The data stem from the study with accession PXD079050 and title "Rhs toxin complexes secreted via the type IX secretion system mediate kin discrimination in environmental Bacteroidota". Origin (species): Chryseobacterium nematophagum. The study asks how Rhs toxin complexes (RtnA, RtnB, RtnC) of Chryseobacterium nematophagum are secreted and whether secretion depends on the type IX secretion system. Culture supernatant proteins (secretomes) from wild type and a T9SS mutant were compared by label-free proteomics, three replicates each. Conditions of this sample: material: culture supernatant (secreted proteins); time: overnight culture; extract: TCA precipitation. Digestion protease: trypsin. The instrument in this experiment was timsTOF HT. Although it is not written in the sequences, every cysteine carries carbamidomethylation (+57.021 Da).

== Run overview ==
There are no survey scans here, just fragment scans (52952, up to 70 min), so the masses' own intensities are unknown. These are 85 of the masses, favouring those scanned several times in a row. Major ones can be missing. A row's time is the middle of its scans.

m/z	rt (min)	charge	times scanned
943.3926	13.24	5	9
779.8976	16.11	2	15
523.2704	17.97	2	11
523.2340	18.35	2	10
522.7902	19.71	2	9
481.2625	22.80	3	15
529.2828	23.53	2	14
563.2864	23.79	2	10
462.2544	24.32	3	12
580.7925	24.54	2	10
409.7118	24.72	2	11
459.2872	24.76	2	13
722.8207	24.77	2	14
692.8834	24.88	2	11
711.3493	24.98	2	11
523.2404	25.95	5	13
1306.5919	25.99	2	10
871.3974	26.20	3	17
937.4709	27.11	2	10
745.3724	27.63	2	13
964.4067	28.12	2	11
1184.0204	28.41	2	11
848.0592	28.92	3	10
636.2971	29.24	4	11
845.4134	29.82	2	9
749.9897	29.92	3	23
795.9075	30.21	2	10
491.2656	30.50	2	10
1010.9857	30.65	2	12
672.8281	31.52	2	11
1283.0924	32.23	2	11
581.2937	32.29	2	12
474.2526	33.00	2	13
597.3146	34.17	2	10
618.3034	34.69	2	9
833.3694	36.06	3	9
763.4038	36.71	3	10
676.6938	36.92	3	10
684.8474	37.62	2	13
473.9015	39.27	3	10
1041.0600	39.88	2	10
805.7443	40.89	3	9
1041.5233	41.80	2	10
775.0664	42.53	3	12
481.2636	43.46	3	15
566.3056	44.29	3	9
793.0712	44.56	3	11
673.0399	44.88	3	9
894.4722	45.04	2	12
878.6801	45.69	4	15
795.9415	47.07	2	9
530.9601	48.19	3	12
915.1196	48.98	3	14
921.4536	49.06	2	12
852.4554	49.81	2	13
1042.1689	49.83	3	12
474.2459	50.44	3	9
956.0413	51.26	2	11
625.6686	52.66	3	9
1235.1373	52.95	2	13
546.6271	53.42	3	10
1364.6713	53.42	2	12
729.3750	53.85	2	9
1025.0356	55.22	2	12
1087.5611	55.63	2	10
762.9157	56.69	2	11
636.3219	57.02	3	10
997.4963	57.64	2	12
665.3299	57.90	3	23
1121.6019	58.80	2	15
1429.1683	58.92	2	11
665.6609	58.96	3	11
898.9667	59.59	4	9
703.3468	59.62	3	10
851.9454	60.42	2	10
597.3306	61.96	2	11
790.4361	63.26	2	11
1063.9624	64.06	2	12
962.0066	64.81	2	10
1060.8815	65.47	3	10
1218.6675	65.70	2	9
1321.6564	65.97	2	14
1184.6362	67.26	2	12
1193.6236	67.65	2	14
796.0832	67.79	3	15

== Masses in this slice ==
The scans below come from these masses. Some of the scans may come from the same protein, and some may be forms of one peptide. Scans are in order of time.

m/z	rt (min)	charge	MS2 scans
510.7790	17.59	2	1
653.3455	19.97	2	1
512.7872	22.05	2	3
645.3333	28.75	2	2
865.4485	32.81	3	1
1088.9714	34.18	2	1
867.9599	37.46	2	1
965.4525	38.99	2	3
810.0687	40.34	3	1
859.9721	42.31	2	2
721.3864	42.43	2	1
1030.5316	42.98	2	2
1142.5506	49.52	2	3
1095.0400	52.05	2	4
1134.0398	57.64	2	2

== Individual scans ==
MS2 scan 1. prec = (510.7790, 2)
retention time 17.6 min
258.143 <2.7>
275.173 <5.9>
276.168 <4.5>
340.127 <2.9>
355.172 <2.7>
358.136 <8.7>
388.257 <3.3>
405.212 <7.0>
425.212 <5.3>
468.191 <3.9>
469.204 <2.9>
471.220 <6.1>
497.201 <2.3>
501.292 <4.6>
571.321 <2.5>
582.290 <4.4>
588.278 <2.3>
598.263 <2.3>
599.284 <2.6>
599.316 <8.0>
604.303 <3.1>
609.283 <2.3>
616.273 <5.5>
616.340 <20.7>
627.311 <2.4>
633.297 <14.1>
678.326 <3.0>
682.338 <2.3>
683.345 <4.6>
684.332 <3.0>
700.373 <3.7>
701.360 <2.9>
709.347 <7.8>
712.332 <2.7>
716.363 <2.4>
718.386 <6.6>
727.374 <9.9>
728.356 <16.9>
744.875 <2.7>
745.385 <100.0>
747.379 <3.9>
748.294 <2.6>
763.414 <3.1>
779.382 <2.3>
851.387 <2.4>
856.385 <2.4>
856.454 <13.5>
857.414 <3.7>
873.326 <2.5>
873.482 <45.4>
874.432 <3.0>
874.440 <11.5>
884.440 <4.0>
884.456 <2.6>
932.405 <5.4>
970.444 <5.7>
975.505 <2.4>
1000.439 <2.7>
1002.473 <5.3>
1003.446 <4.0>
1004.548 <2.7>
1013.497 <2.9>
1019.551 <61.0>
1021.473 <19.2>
Ion assignments: 275.173 y2 +QK | 388.257 y3 +I | 616.340 y5 +NN | 745.385 y6 +E | 873.482 y7 +K | 276.168 b2 +FK | 405.212 b3 +E | 633.297 b5 +NN | 874.440 b7 +IQ | 258.143 y2-NH3 | 599.316 y5-NH3 | 727.374 y6-H2O | 728.356 y6-NH3 | 856.454 y7-NH3 | 616.273 b5-NH3 | 857.414 b7-NH3 | 340.127 internal ENN-H2O | 358.136 internal ENN | 471.220 internal ENNI
Possible sequences: {"FKENNIQK": "99%"}
Source protein: Arginine--tRNA ligase (argS, A0A3M7L5K2)

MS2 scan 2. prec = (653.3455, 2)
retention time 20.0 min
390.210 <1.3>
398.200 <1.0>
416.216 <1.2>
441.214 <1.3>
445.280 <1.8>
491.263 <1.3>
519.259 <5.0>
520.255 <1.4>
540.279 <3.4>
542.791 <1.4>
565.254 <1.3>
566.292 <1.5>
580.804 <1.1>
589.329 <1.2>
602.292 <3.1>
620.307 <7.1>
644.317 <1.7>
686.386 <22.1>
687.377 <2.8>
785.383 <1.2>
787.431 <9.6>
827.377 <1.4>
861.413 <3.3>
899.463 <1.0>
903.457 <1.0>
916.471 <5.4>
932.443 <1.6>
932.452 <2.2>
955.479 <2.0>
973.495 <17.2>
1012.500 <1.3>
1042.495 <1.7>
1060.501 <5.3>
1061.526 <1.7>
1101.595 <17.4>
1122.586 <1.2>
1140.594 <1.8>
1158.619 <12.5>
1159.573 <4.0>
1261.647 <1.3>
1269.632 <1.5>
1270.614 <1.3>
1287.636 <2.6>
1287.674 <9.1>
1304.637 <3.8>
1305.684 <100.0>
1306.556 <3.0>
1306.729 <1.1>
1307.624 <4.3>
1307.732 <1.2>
Ion assignments: 445.280 y4 | 589.329 y6 +SG | 686.386 y7 +P | 787.431 y8 +T | 916.471 y9 +E | 973.495 y10 +G | 1101.595 y11 +K | 1158.619 y12 +G | 390.210 b4 | 519.259 b5 +E | 620.307 b6 +T | 861.413 b9 +PSG | 932.443 b10 +A | 1060.501 b11 +Q | 1159.573 b12 +V | 899.463 y9-NH3 | 955.479 y10-H2O | 542.791 y11-NH3(2+) | 1140.594 y12-H2O | 602.292 b6-H2O | 1042.495 b11-H2O | 491.263 a5 | 1305.684 parent | 416.216 internal KGET | 540.279 internal PSGAQV
Possible sequences: {"FGKGETPSGAQVK": "99%"}
Source protein: Arginine--tRNA ligase (argS, A0A3M7L5K2)

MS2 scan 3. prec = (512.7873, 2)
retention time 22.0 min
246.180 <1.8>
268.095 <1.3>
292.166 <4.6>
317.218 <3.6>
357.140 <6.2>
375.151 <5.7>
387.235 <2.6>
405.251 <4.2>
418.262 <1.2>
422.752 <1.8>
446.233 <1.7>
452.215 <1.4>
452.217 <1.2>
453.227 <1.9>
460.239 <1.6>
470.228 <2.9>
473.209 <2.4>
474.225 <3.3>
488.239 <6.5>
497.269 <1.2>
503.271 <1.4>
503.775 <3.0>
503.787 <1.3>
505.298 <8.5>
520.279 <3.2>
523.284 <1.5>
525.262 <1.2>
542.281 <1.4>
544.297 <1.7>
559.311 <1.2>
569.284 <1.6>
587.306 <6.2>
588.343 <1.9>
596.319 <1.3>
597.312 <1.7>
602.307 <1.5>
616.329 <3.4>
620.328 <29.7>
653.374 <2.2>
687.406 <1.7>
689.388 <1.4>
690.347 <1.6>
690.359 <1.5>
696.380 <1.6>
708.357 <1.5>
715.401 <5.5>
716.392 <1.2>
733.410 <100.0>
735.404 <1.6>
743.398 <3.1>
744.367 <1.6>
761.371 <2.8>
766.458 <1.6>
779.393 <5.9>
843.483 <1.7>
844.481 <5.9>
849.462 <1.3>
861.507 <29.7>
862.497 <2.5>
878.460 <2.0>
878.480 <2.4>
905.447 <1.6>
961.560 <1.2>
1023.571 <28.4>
Ion assignments: 246.180 y2 +VK | 317.218 y3 +A | 418.262 y4 +T | 505.298 y5 +S | 620.328 y6 +D | 733.410 y7 +I | 861.507 y8 +K | 292.166 b2 +YK | 405.251 b3 +I | 520.279 b4 +D | 708.357 b6 +ST | 779.393 b7 +A | 878.460 b8 +V | 715.401 y7-H2O | 716.392 y7-NH3 | 844.481 y8-NH3 | 387.235 b3-H2O | 690.347 b6-H2O | 503.787 parent-H2O(2+) | 375.151 internal DSTA
Possible sequences: {"YKIDSTAVK": "99%"}
Source protein: Transketolase family protein (D1632_15335, A0A3M7L853)

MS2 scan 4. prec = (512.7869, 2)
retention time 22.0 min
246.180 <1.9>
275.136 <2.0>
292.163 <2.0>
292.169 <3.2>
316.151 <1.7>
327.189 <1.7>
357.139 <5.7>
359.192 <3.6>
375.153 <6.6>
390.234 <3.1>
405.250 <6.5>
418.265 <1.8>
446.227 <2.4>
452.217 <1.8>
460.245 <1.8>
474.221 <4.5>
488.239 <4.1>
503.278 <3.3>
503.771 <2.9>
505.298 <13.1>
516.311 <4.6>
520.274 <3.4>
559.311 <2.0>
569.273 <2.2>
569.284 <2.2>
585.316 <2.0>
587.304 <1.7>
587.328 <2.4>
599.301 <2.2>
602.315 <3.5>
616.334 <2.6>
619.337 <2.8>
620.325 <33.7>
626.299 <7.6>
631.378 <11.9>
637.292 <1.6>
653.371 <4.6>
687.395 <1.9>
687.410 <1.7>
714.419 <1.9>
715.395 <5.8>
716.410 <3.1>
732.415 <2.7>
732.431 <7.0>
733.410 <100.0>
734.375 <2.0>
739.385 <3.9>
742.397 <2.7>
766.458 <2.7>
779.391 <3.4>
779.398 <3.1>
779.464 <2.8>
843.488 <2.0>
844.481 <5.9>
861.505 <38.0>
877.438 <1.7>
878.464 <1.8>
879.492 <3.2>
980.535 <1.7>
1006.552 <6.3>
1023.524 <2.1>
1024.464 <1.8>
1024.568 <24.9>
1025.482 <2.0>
The same precursor as scan 3 and at about the same time. Shared peaks include scan 3's b7, b8, y2, y4, y5, y6, y7 and y8.
Ion assignments: 246.180 y2 +VK | 418.265 y4 +TA | 505.298 y5 +S | 620.325 y6 +D | 733.410 y7 +I | 861.505 y8 +K | 292.163 b2 +YK | 405.250 b3 +I | 520.274 b4 +D | 779.391 b7 +STA | 878.464 b8 +V | 602.315 y6-H2O | 715.395 y7-H2O | 843.488 y8-H2O | 844.481 y8-NH3 | 275.136 b2-NH3 | 1024.568 parent | 316.151 internal IDS | 359.192 internal STAV | 375.153 internal DSTA
Possible sequences: {"YKIDSTAVK": "99%"}
Source protein: Transketolase family protein (D1632_15335, A0A3M7L853)

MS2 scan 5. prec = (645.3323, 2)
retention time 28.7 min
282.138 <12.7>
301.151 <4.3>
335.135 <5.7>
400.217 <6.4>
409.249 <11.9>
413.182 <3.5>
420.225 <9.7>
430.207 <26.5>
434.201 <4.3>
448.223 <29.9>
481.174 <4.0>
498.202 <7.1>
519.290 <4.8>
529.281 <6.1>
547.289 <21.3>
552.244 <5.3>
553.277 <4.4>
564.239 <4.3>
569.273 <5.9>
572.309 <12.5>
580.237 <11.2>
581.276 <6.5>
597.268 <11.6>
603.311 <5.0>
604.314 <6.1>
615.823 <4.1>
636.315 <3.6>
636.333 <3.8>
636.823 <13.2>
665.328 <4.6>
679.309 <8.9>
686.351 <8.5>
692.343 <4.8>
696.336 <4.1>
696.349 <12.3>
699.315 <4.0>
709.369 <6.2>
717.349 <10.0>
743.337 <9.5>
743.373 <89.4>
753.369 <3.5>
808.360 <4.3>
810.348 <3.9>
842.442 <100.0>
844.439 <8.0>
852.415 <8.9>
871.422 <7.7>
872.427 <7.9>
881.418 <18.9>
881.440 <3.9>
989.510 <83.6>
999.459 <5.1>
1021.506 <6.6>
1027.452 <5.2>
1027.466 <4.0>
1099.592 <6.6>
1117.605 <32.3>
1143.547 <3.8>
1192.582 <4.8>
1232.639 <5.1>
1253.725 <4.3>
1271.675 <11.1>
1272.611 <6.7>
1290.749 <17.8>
Ion assignments: 409.249 y3 +YVK | 572.309 y4 +Y | 686.351 y5 +N | 743.373 y6 +G | 842.442 y7 +V | 989.510 y8 +F | 1117.605 y9 +K | 1232.639 y10 +D | 301.151 b3 +GDK | 448.223 b4 +F | 547.289 b5 +V | 604.314 b6 +G | 881.418 b8 +NY | 1143.547 b10 +YV | 430.207 b4-H2O | 529.281 b5-H2O | 1027.452 b9-NH3 | 420.225 a4 | 519.290 a5 | 636.333 parent-H2O(2+) | 636.823 parent-NH3(2+) | 335.135 internal GNY | 498.202 internal GNYY
Possible sequences: {"GDKFVGNYYVK": "99%"}
Source protein: Arginine--tRNA ligase (argS, A0A3M7L5K2)

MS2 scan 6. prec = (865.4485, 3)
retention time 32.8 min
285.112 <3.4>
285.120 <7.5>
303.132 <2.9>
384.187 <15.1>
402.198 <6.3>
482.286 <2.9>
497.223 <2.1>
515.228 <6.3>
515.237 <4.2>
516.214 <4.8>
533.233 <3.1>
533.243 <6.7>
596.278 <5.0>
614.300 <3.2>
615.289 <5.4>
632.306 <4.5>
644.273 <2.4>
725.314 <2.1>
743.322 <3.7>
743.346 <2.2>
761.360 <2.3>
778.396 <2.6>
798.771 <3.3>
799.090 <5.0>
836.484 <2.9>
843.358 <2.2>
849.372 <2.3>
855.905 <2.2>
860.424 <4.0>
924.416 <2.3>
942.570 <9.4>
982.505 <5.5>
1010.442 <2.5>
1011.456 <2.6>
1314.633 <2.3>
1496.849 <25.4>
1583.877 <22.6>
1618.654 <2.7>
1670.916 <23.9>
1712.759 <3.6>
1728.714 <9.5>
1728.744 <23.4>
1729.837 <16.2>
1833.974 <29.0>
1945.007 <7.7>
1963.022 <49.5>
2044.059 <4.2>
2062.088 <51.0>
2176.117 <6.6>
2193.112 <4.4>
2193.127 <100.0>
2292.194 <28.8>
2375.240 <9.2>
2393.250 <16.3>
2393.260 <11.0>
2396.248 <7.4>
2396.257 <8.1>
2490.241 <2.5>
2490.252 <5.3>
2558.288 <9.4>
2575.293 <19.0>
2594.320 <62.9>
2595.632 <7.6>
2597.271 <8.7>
Ion assignments: 482.286 y4 | 942.570 y8 | 1496.849 y13 | 1583.877 y14 +S | 1670.916 y15 +S | 1833.974 y16 +Y | 1963.022 y17 +E | 2062.088 y18 +V | 2193.127 y19 +M | 2292.194 y20 +V | 2393.250 y21 +T | 303.132 b3 +NST | 402.198 b4 +V | 533.243 b5 +M | 632.306 b6 +V | 761.360 b7 +E | 924.416 b8 +Y | 1011.456 b9 +S | 1945.007 y17-H2O | 2044.059 y18-H2O | 2176.117 y19-NH3 | 2375.240 y21-H2O | 285.120 b3-H2O | 384.187 b4-H2O | 515.228 b5-H2O | 516.214 b5-NH3 | 614.300 b6-H2O | 615.289 b6-NH3 | 743.346 b7-H2O | 2594.320 parent
Possible sequences: {"NSTVMVEYSSPNTNKPLHLGHIR": "99%"}
Source protein: Arginine--tRNA ligase (argS, A0A3M7L5K2)

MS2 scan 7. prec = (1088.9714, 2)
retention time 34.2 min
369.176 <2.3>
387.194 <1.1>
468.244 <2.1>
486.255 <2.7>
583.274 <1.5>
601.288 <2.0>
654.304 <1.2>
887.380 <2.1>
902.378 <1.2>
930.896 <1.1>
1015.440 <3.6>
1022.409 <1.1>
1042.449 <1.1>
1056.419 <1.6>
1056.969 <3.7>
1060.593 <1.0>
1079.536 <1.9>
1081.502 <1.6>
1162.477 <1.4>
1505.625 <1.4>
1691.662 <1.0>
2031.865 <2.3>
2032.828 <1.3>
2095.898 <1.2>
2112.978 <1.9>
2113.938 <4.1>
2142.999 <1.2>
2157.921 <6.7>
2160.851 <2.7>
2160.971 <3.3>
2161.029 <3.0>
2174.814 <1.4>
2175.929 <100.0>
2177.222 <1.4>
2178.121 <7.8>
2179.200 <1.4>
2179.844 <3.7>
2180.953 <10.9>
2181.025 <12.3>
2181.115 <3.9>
Ion assignments: 887.380 y7 | 1505.625 y12 | 1691.662 y14 +DA | 387.194 b4 | 486.255 b5 +V | 601.288 b6 +D | 902.378 b9 +ADD | 1015.440 b10 +L | 1162.477 b11 +M[Oxidation] | 369.176 b4-H2O | 468.244 b5-H2O | 583.274 b6-H2O | 654.304 b7-H2O | 1056.969 parent-CH4SO(2+)
Possible sequences: {"EGTVVDADDLM[Oxidation]QEM[Oxidation]YETAK": "90%"}
Source protein: Arginine--tRNA ligase (argS, A0A3M7L5K2)

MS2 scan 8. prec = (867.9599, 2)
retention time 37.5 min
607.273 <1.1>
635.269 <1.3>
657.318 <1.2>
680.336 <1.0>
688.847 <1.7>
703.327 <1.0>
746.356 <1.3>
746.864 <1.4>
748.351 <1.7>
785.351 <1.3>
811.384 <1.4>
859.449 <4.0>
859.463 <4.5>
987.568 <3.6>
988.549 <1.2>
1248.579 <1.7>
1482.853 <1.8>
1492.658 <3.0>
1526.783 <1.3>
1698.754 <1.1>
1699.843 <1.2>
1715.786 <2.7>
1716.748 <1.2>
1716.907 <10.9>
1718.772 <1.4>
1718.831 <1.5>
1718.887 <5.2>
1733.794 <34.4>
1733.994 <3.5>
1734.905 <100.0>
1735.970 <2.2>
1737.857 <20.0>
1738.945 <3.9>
Ion assignments: 859.463 y7 | 987.568 y8 +K | 635.269 b6 | 748.351 b7 +I | 607.273 a6 | 859.449 parent-NH3(2+) | 1734.905 parent
Possible sequences: {"EAGYDVIKTQIINDR": "60%", "other": "40%"}
Source protein: Arginine--tRNA ligase (argS, A0A3M7L5K2), if the peptide is right

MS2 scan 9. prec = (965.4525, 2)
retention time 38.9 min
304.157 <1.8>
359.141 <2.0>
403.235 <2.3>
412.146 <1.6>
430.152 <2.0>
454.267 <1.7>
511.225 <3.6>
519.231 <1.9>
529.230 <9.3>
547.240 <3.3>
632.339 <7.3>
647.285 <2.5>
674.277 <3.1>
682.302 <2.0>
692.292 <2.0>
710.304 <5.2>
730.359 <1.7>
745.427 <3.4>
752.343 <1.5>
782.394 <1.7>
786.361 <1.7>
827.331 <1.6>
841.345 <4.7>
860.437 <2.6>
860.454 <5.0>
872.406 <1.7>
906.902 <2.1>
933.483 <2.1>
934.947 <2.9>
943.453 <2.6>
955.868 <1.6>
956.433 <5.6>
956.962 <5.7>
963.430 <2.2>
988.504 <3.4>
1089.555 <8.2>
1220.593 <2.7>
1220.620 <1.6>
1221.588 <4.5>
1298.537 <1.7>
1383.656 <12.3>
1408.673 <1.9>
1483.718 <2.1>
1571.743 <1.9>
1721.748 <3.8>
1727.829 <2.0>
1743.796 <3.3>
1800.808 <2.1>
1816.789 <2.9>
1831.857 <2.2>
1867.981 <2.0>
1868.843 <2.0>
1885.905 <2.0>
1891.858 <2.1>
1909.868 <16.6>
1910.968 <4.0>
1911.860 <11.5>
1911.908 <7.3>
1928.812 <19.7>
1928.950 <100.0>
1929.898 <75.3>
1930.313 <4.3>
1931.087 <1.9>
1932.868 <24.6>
Ion assignments: 304.157 y2 +ER | 403.235 y3 +V | 632.339 y6 +GTA | 745.427 y7 +L | 860.454 y8 +D | 988.504 y9 +Q | 1089.555 y10 +T | 1220.593 y11 +M | 1383.656 y12 +Y | 1727.829 y16 | 547.240 b6 | 710.304 b7 +Y | 841.345 b8 +M | 1298.537 b12 | 430.152 b5-H2O | 529.230 b6-H2O | 692.292 b7-H2O | 682.302 a7 | 956.433 parent-H2O(2+) | 1929.898 parent
Possible sequences: {"SDGTSVYMTQDLGTAVER": "99%"}
Source protein: Arginine--tRNA ligase (argS, A0A3M7L5K2)

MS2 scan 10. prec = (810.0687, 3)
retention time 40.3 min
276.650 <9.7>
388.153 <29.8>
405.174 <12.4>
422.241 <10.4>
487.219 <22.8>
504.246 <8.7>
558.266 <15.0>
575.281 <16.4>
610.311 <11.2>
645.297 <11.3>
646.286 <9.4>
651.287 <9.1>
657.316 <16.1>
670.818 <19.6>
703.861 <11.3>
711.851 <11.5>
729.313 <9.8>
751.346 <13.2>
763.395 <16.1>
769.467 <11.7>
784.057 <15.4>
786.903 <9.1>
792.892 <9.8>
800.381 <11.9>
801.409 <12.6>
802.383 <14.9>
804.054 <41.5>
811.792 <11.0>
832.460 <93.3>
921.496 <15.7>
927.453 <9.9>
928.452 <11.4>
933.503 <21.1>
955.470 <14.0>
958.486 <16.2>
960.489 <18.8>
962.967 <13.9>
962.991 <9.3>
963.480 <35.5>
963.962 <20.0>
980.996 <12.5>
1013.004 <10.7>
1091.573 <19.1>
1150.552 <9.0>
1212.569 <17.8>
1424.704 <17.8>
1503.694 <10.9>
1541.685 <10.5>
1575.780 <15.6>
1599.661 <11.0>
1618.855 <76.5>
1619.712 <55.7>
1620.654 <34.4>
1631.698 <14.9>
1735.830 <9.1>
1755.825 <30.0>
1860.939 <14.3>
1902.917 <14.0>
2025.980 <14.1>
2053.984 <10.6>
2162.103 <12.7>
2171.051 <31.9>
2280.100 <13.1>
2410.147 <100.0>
Ion assignments: 422.241 y3 +M[Oxidation]KK | 832.460 y7 | 933.503 y8 +T | 1091.573 y10 +SA | 1424.704 y13 +FGE | 927.453 y17(2+) | 962.967 y18(2+) +A | 2171.051 y20 +FV | 1150.552 y21(2+) +E | 405.174 b3 +QEF | 504.246 b4 +V | 575.281 b5 +A | 703.861 y13-H2O(2+) | 1860.939 y18-CH4SO | 388.153 b3-NH3 | 487.219 b4-NH3 | 657.316 b6-NH3 | 804.054 parent-H2O(3+)
Possible sequences: {"QEFVAVNDTFGESATPAELM[Oxidation]KK": "99%"}
Source protein: Transketolase family protein (D1632_15335, A0A3M7L853)

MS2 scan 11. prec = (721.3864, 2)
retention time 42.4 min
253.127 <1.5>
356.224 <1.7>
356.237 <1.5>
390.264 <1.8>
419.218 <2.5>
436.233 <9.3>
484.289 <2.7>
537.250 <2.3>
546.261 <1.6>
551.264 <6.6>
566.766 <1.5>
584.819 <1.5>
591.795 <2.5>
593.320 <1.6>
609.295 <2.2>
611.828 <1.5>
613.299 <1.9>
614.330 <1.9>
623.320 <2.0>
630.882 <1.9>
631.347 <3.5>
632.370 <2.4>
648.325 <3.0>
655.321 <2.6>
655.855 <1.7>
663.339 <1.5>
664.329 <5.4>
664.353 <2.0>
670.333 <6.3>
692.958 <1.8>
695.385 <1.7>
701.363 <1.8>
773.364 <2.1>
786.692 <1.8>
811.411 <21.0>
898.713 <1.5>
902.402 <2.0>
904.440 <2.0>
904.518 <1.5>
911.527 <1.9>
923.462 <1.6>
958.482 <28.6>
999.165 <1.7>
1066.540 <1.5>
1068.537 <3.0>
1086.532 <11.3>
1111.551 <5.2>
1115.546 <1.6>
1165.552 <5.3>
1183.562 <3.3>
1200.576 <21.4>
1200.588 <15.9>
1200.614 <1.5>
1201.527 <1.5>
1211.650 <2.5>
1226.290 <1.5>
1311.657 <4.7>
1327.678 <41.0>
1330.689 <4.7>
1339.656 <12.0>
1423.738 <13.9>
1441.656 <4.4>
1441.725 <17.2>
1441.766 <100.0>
Ion assignments: 436.233 y3 +NFR | 551.264 y4 +D | 664.353 y5 +L | 811.411 y6 +F | 958.482 y7 +F | 1086.532 y8 +Q | 1200.576 y9 +N | 356.224 b3 +IKN | 484.289 b4 +Q | 631.347 b5 +F | 1068.537 y8-H2O | 1183.562 y9-NH3 | 591.795 y9-H2O(2+) | 1311.657 y10-NH3 | 614.330 b5-NH3 | 1441.766 parent | 537.250 internal NQFF
Possible sequences: {"IKNQFFLDNFR": "99%"}
Source protein: Arginine--tRNA ligase (argS, A0A3M7L5K2)

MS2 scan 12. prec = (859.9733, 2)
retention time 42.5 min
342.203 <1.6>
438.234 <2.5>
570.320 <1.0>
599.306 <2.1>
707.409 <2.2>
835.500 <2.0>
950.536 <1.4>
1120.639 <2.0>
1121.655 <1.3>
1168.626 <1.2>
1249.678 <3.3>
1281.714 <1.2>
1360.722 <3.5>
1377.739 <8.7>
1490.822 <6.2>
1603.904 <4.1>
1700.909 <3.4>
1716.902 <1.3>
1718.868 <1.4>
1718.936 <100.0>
Ion assignments: 438.234 y3 +YQK | 707.409 y6 +GVL | 835.500 y7 +K | 950.536 y8 +D | 1120.639 y10 +GL | 1249.678 y11 +E | 1377.739 y12 +Q | 1490.822 y13 +I | 1603.904 y14 +L | 342.203 b3 +DLI | 599.306 b5 +QE | 1168.626 b11 | 1281.714 b12 +L | 1360.722 y12-NH3 | 1718.936 parent
Possible sequences: {"DLIQEGLDKGVLYQK": "99%"}
Source protein: Arginine--tRNA ligase (argS, A0A3M7L5K2)

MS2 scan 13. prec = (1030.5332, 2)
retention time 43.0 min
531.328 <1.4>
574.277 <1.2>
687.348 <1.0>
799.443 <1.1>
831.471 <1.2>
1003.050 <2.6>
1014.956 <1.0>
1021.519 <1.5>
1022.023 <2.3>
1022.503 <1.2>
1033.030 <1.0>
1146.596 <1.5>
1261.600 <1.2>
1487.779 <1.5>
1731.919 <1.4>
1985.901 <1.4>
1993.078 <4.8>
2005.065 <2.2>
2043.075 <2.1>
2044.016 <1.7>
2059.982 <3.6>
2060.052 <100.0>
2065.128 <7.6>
Ion assignments: 531.328 y4 | 831.471 y7 +KGD | 1146.596 y9 +WE | 1487.779 y12 +LLD | 1731.919 y14 +IM | 799.443 b7 | 1021.519 parent-H2O(2+) | 1022.023 parent-NH3(2+) | 2060.052 parent
Possible sequences: {"EAQIMLLDWEKGDEKVR": "90%"}
Source protein: Arginine--tRNA ligase (argS, A0A3M7L5K2)

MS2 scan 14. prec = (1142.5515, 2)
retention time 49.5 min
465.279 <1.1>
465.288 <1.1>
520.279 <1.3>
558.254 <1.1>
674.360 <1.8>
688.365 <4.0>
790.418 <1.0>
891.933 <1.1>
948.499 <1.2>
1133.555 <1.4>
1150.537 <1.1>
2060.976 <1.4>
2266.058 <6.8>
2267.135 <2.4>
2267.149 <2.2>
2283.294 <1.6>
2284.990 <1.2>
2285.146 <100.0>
Ion assignments: 520.279 y4 | 688.365 y6 +PA | 1133.555 y11 | 674.360 b6 | 558.254 b5-NH3
Possible sequences: {"QEFVAVNDTFGESATPAELMK": "60%", "other": "40%"}
Source protein: Transketolase family protein (D1632_15335, A0A3M7L853), if the peptide is right

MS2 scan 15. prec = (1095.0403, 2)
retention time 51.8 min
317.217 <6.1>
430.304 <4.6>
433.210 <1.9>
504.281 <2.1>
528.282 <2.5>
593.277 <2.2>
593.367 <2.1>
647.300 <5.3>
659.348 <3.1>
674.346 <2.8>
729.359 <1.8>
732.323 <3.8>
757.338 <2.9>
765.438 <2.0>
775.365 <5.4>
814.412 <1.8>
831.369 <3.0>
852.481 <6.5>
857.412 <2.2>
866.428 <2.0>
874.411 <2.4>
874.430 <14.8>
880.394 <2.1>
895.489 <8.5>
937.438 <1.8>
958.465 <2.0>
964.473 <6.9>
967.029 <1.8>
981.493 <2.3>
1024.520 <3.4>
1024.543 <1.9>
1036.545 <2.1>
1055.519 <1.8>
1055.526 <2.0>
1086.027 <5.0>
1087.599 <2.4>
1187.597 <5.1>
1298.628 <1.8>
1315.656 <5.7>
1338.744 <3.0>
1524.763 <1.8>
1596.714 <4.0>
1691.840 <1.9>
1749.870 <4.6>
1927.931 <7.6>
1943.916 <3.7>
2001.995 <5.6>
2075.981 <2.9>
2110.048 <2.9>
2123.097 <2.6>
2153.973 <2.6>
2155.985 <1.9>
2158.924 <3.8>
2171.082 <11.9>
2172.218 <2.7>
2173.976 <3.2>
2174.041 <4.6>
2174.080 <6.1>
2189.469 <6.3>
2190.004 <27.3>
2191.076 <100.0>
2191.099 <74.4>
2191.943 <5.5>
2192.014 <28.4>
Ion assignments: 317.217 y3 +LGK | 430.304 y4 +I | 593.367 y5 +Y | 895.489 y8 +SNT | 1024.520 y9 +E | 1187.597 y10 +Y | 1315.656 y11 +Q | 2075.981 y18 | 647.300 b6 | 775.365 b7 +Q | 874.430 b8 +V | 1596.714 b14 | 1298.628 y11-NH3 | 1524.763 y13-H2O | 757.338 b7-H2O | 857.412 b8-NH3 | 1086.027 parent-H2O(2+)
Possible sequences: {"LGVDFDQVQYESNTYILGK": "99%"}
Source protein: Arginine--tRNA ligase (argS, A0A3M7L5K2)

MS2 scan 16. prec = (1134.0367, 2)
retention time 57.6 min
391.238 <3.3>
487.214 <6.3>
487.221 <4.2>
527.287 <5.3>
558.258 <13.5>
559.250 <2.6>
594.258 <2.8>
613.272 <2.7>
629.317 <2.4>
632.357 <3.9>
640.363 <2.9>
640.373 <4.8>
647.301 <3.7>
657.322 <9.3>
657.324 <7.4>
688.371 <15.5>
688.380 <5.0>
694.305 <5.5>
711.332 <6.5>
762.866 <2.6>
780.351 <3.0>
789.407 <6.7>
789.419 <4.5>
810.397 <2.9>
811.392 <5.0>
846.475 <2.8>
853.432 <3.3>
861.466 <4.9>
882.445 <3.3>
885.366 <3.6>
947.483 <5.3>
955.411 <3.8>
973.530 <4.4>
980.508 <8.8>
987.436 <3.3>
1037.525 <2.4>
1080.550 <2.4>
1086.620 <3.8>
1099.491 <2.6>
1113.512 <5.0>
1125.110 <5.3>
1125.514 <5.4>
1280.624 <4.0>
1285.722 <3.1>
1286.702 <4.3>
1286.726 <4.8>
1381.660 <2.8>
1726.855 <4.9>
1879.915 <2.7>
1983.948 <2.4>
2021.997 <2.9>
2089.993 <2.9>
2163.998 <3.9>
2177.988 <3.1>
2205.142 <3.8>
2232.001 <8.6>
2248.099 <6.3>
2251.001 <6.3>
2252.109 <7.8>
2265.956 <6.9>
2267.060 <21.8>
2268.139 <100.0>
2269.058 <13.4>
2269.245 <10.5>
Ion assignments: 391.238 y3 +LMK | 688.371 y6 +PAE | 789.419 y7 +T | 947.483 y9 +SA | 1280.624 y12 +FGE | 1381.660 y13 +T | 1879.915 y18 | 487.221 b4 | 558.258 b5 +A | 657.324 b6 +V | 987.436 b9 +NDT | 1125.514 parent-NH3(2+) | 2267.060 parent
Possible sequences: {"[Gln->pyro-Glu]-QEFVAVNDTFGESATPAELMK": "99%"}
Source protein: Transketolase family protein (D1632_15335, A0A3M7L853)

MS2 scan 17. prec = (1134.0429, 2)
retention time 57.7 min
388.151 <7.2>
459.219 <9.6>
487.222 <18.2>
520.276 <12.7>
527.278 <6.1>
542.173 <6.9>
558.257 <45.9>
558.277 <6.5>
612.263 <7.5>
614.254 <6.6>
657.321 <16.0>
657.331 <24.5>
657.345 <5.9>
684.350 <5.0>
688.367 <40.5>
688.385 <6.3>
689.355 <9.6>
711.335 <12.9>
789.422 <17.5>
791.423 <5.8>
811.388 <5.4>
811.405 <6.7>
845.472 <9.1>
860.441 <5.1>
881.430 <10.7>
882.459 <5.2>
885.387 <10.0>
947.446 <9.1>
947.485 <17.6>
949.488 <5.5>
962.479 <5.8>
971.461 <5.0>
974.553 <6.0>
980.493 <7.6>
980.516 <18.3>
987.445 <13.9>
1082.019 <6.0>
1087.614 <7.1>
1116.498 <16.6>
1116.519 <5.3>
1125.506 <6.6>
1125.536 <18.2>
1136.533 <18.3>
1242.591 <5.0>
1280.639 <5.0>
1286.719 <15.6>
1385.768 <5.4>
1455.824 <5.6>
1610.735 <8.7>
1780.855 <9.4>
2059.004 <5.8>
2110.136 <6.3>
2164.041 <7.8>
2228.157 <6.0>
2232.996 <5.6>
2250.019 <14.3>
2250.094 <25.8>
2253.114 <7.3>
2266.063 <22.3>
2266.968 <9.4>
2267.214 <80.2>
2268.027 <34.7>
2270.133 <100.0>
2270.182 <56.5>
Same precursor as scan 16 and at about the same time. Recurring here: that scan's b4, b5, b6, b9, y6, y7, y9 and y12.
Ion assignments: 520.276 y4 | 688.367 y6 +PA | 789.422 y7 +T | 860.441 y8 +A | 947.485 y9 +S | 1280.639 y12 +FGE | 1610.735 y15 +NDT | 1780.855 y17 +AV | 388.151 b3 +[Gln->pyro-Glu]-QEF | 487.222 b4 +V | 558.257 b5 +A | 657.321 b6 +V | 987.445 b9 +NDT | 1116.519 y11-NH3 | 558.277 y11-H2O(2+) | 1116.498 b10-H2O | 1125.506 parent-NH3(2+)
Possible sequences: {"[Gln->pyro-Glu]-QEFVAVNDTFGESATPAELMK": "99%"}
Source protein: Transketolase family protein (D1632_15335, A0A3M7L853)

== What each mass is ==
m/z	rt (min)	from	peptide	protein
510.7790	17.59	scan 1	FKENNIQK	argS
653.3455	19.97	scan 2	FGKGETPSGAQVK	argS
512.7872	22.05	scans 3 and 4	YKIDSTAVK	Transketolase family protein (A0A3M7L853)
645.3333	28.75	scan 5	GDKFVGNYYVK	argS
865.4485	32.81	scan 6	NSTVMVEYSSPNTNKPLHLGHIR	argS
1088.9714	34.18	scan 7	EGTVVDADDLM[Oxidation]QEM[Oxidation]YETAK	argS
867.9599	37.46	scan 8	EAGYDVIKTQIINDR (uncertain)	argS, if the peptide is right
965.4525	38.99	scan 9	SDGTSVYMTQDLGTAVER	argS
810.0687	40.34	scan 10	QEFVAVNDTFGESATPAELM[Oxidation]KK	Transketolase family protein (A0A3M7L853)
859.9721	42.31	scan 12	DLIQEGLDKGVLYQK	argS
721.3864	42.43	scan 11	IKNQFFLDNFR	argS
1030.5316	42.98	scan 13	EAQIMLLDWEKGDEKVR	argS
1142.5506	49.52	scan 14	QEFVAVNDTFGESATPAELMK (uncertain)	Transketolase family protein (A0A3M7L853), if the peptide is right
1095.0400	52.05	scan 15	LGVDFDQVQYESNTYILGK	argS
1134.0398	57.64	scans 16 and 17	[Gln->pyro-Glu]-QEFVAVNDTFGESATPAELMK	Transketolase family protein (A0A3M7L853)

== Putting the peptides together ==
- Scans 1, 2, 5, 6, 7, 9, 11, 12, 13 and 15: 10 peptides of Arginine--tRNA ligase (argS, A0A3M7L5K2). These scans cover residues 86-96, 109-131, 173-196, 227-243, 264-297, 319-344 and 394-412 of its 588 residues. Scan 8 may belong here too.
- Scans 3, 4, 10, 16 and 17: 3 peptides of Transketolase family protein (D1632_15335, A0A3M7L853). These scans cover residues 276-306 of its 314 residues. Scan 14 may belong here too.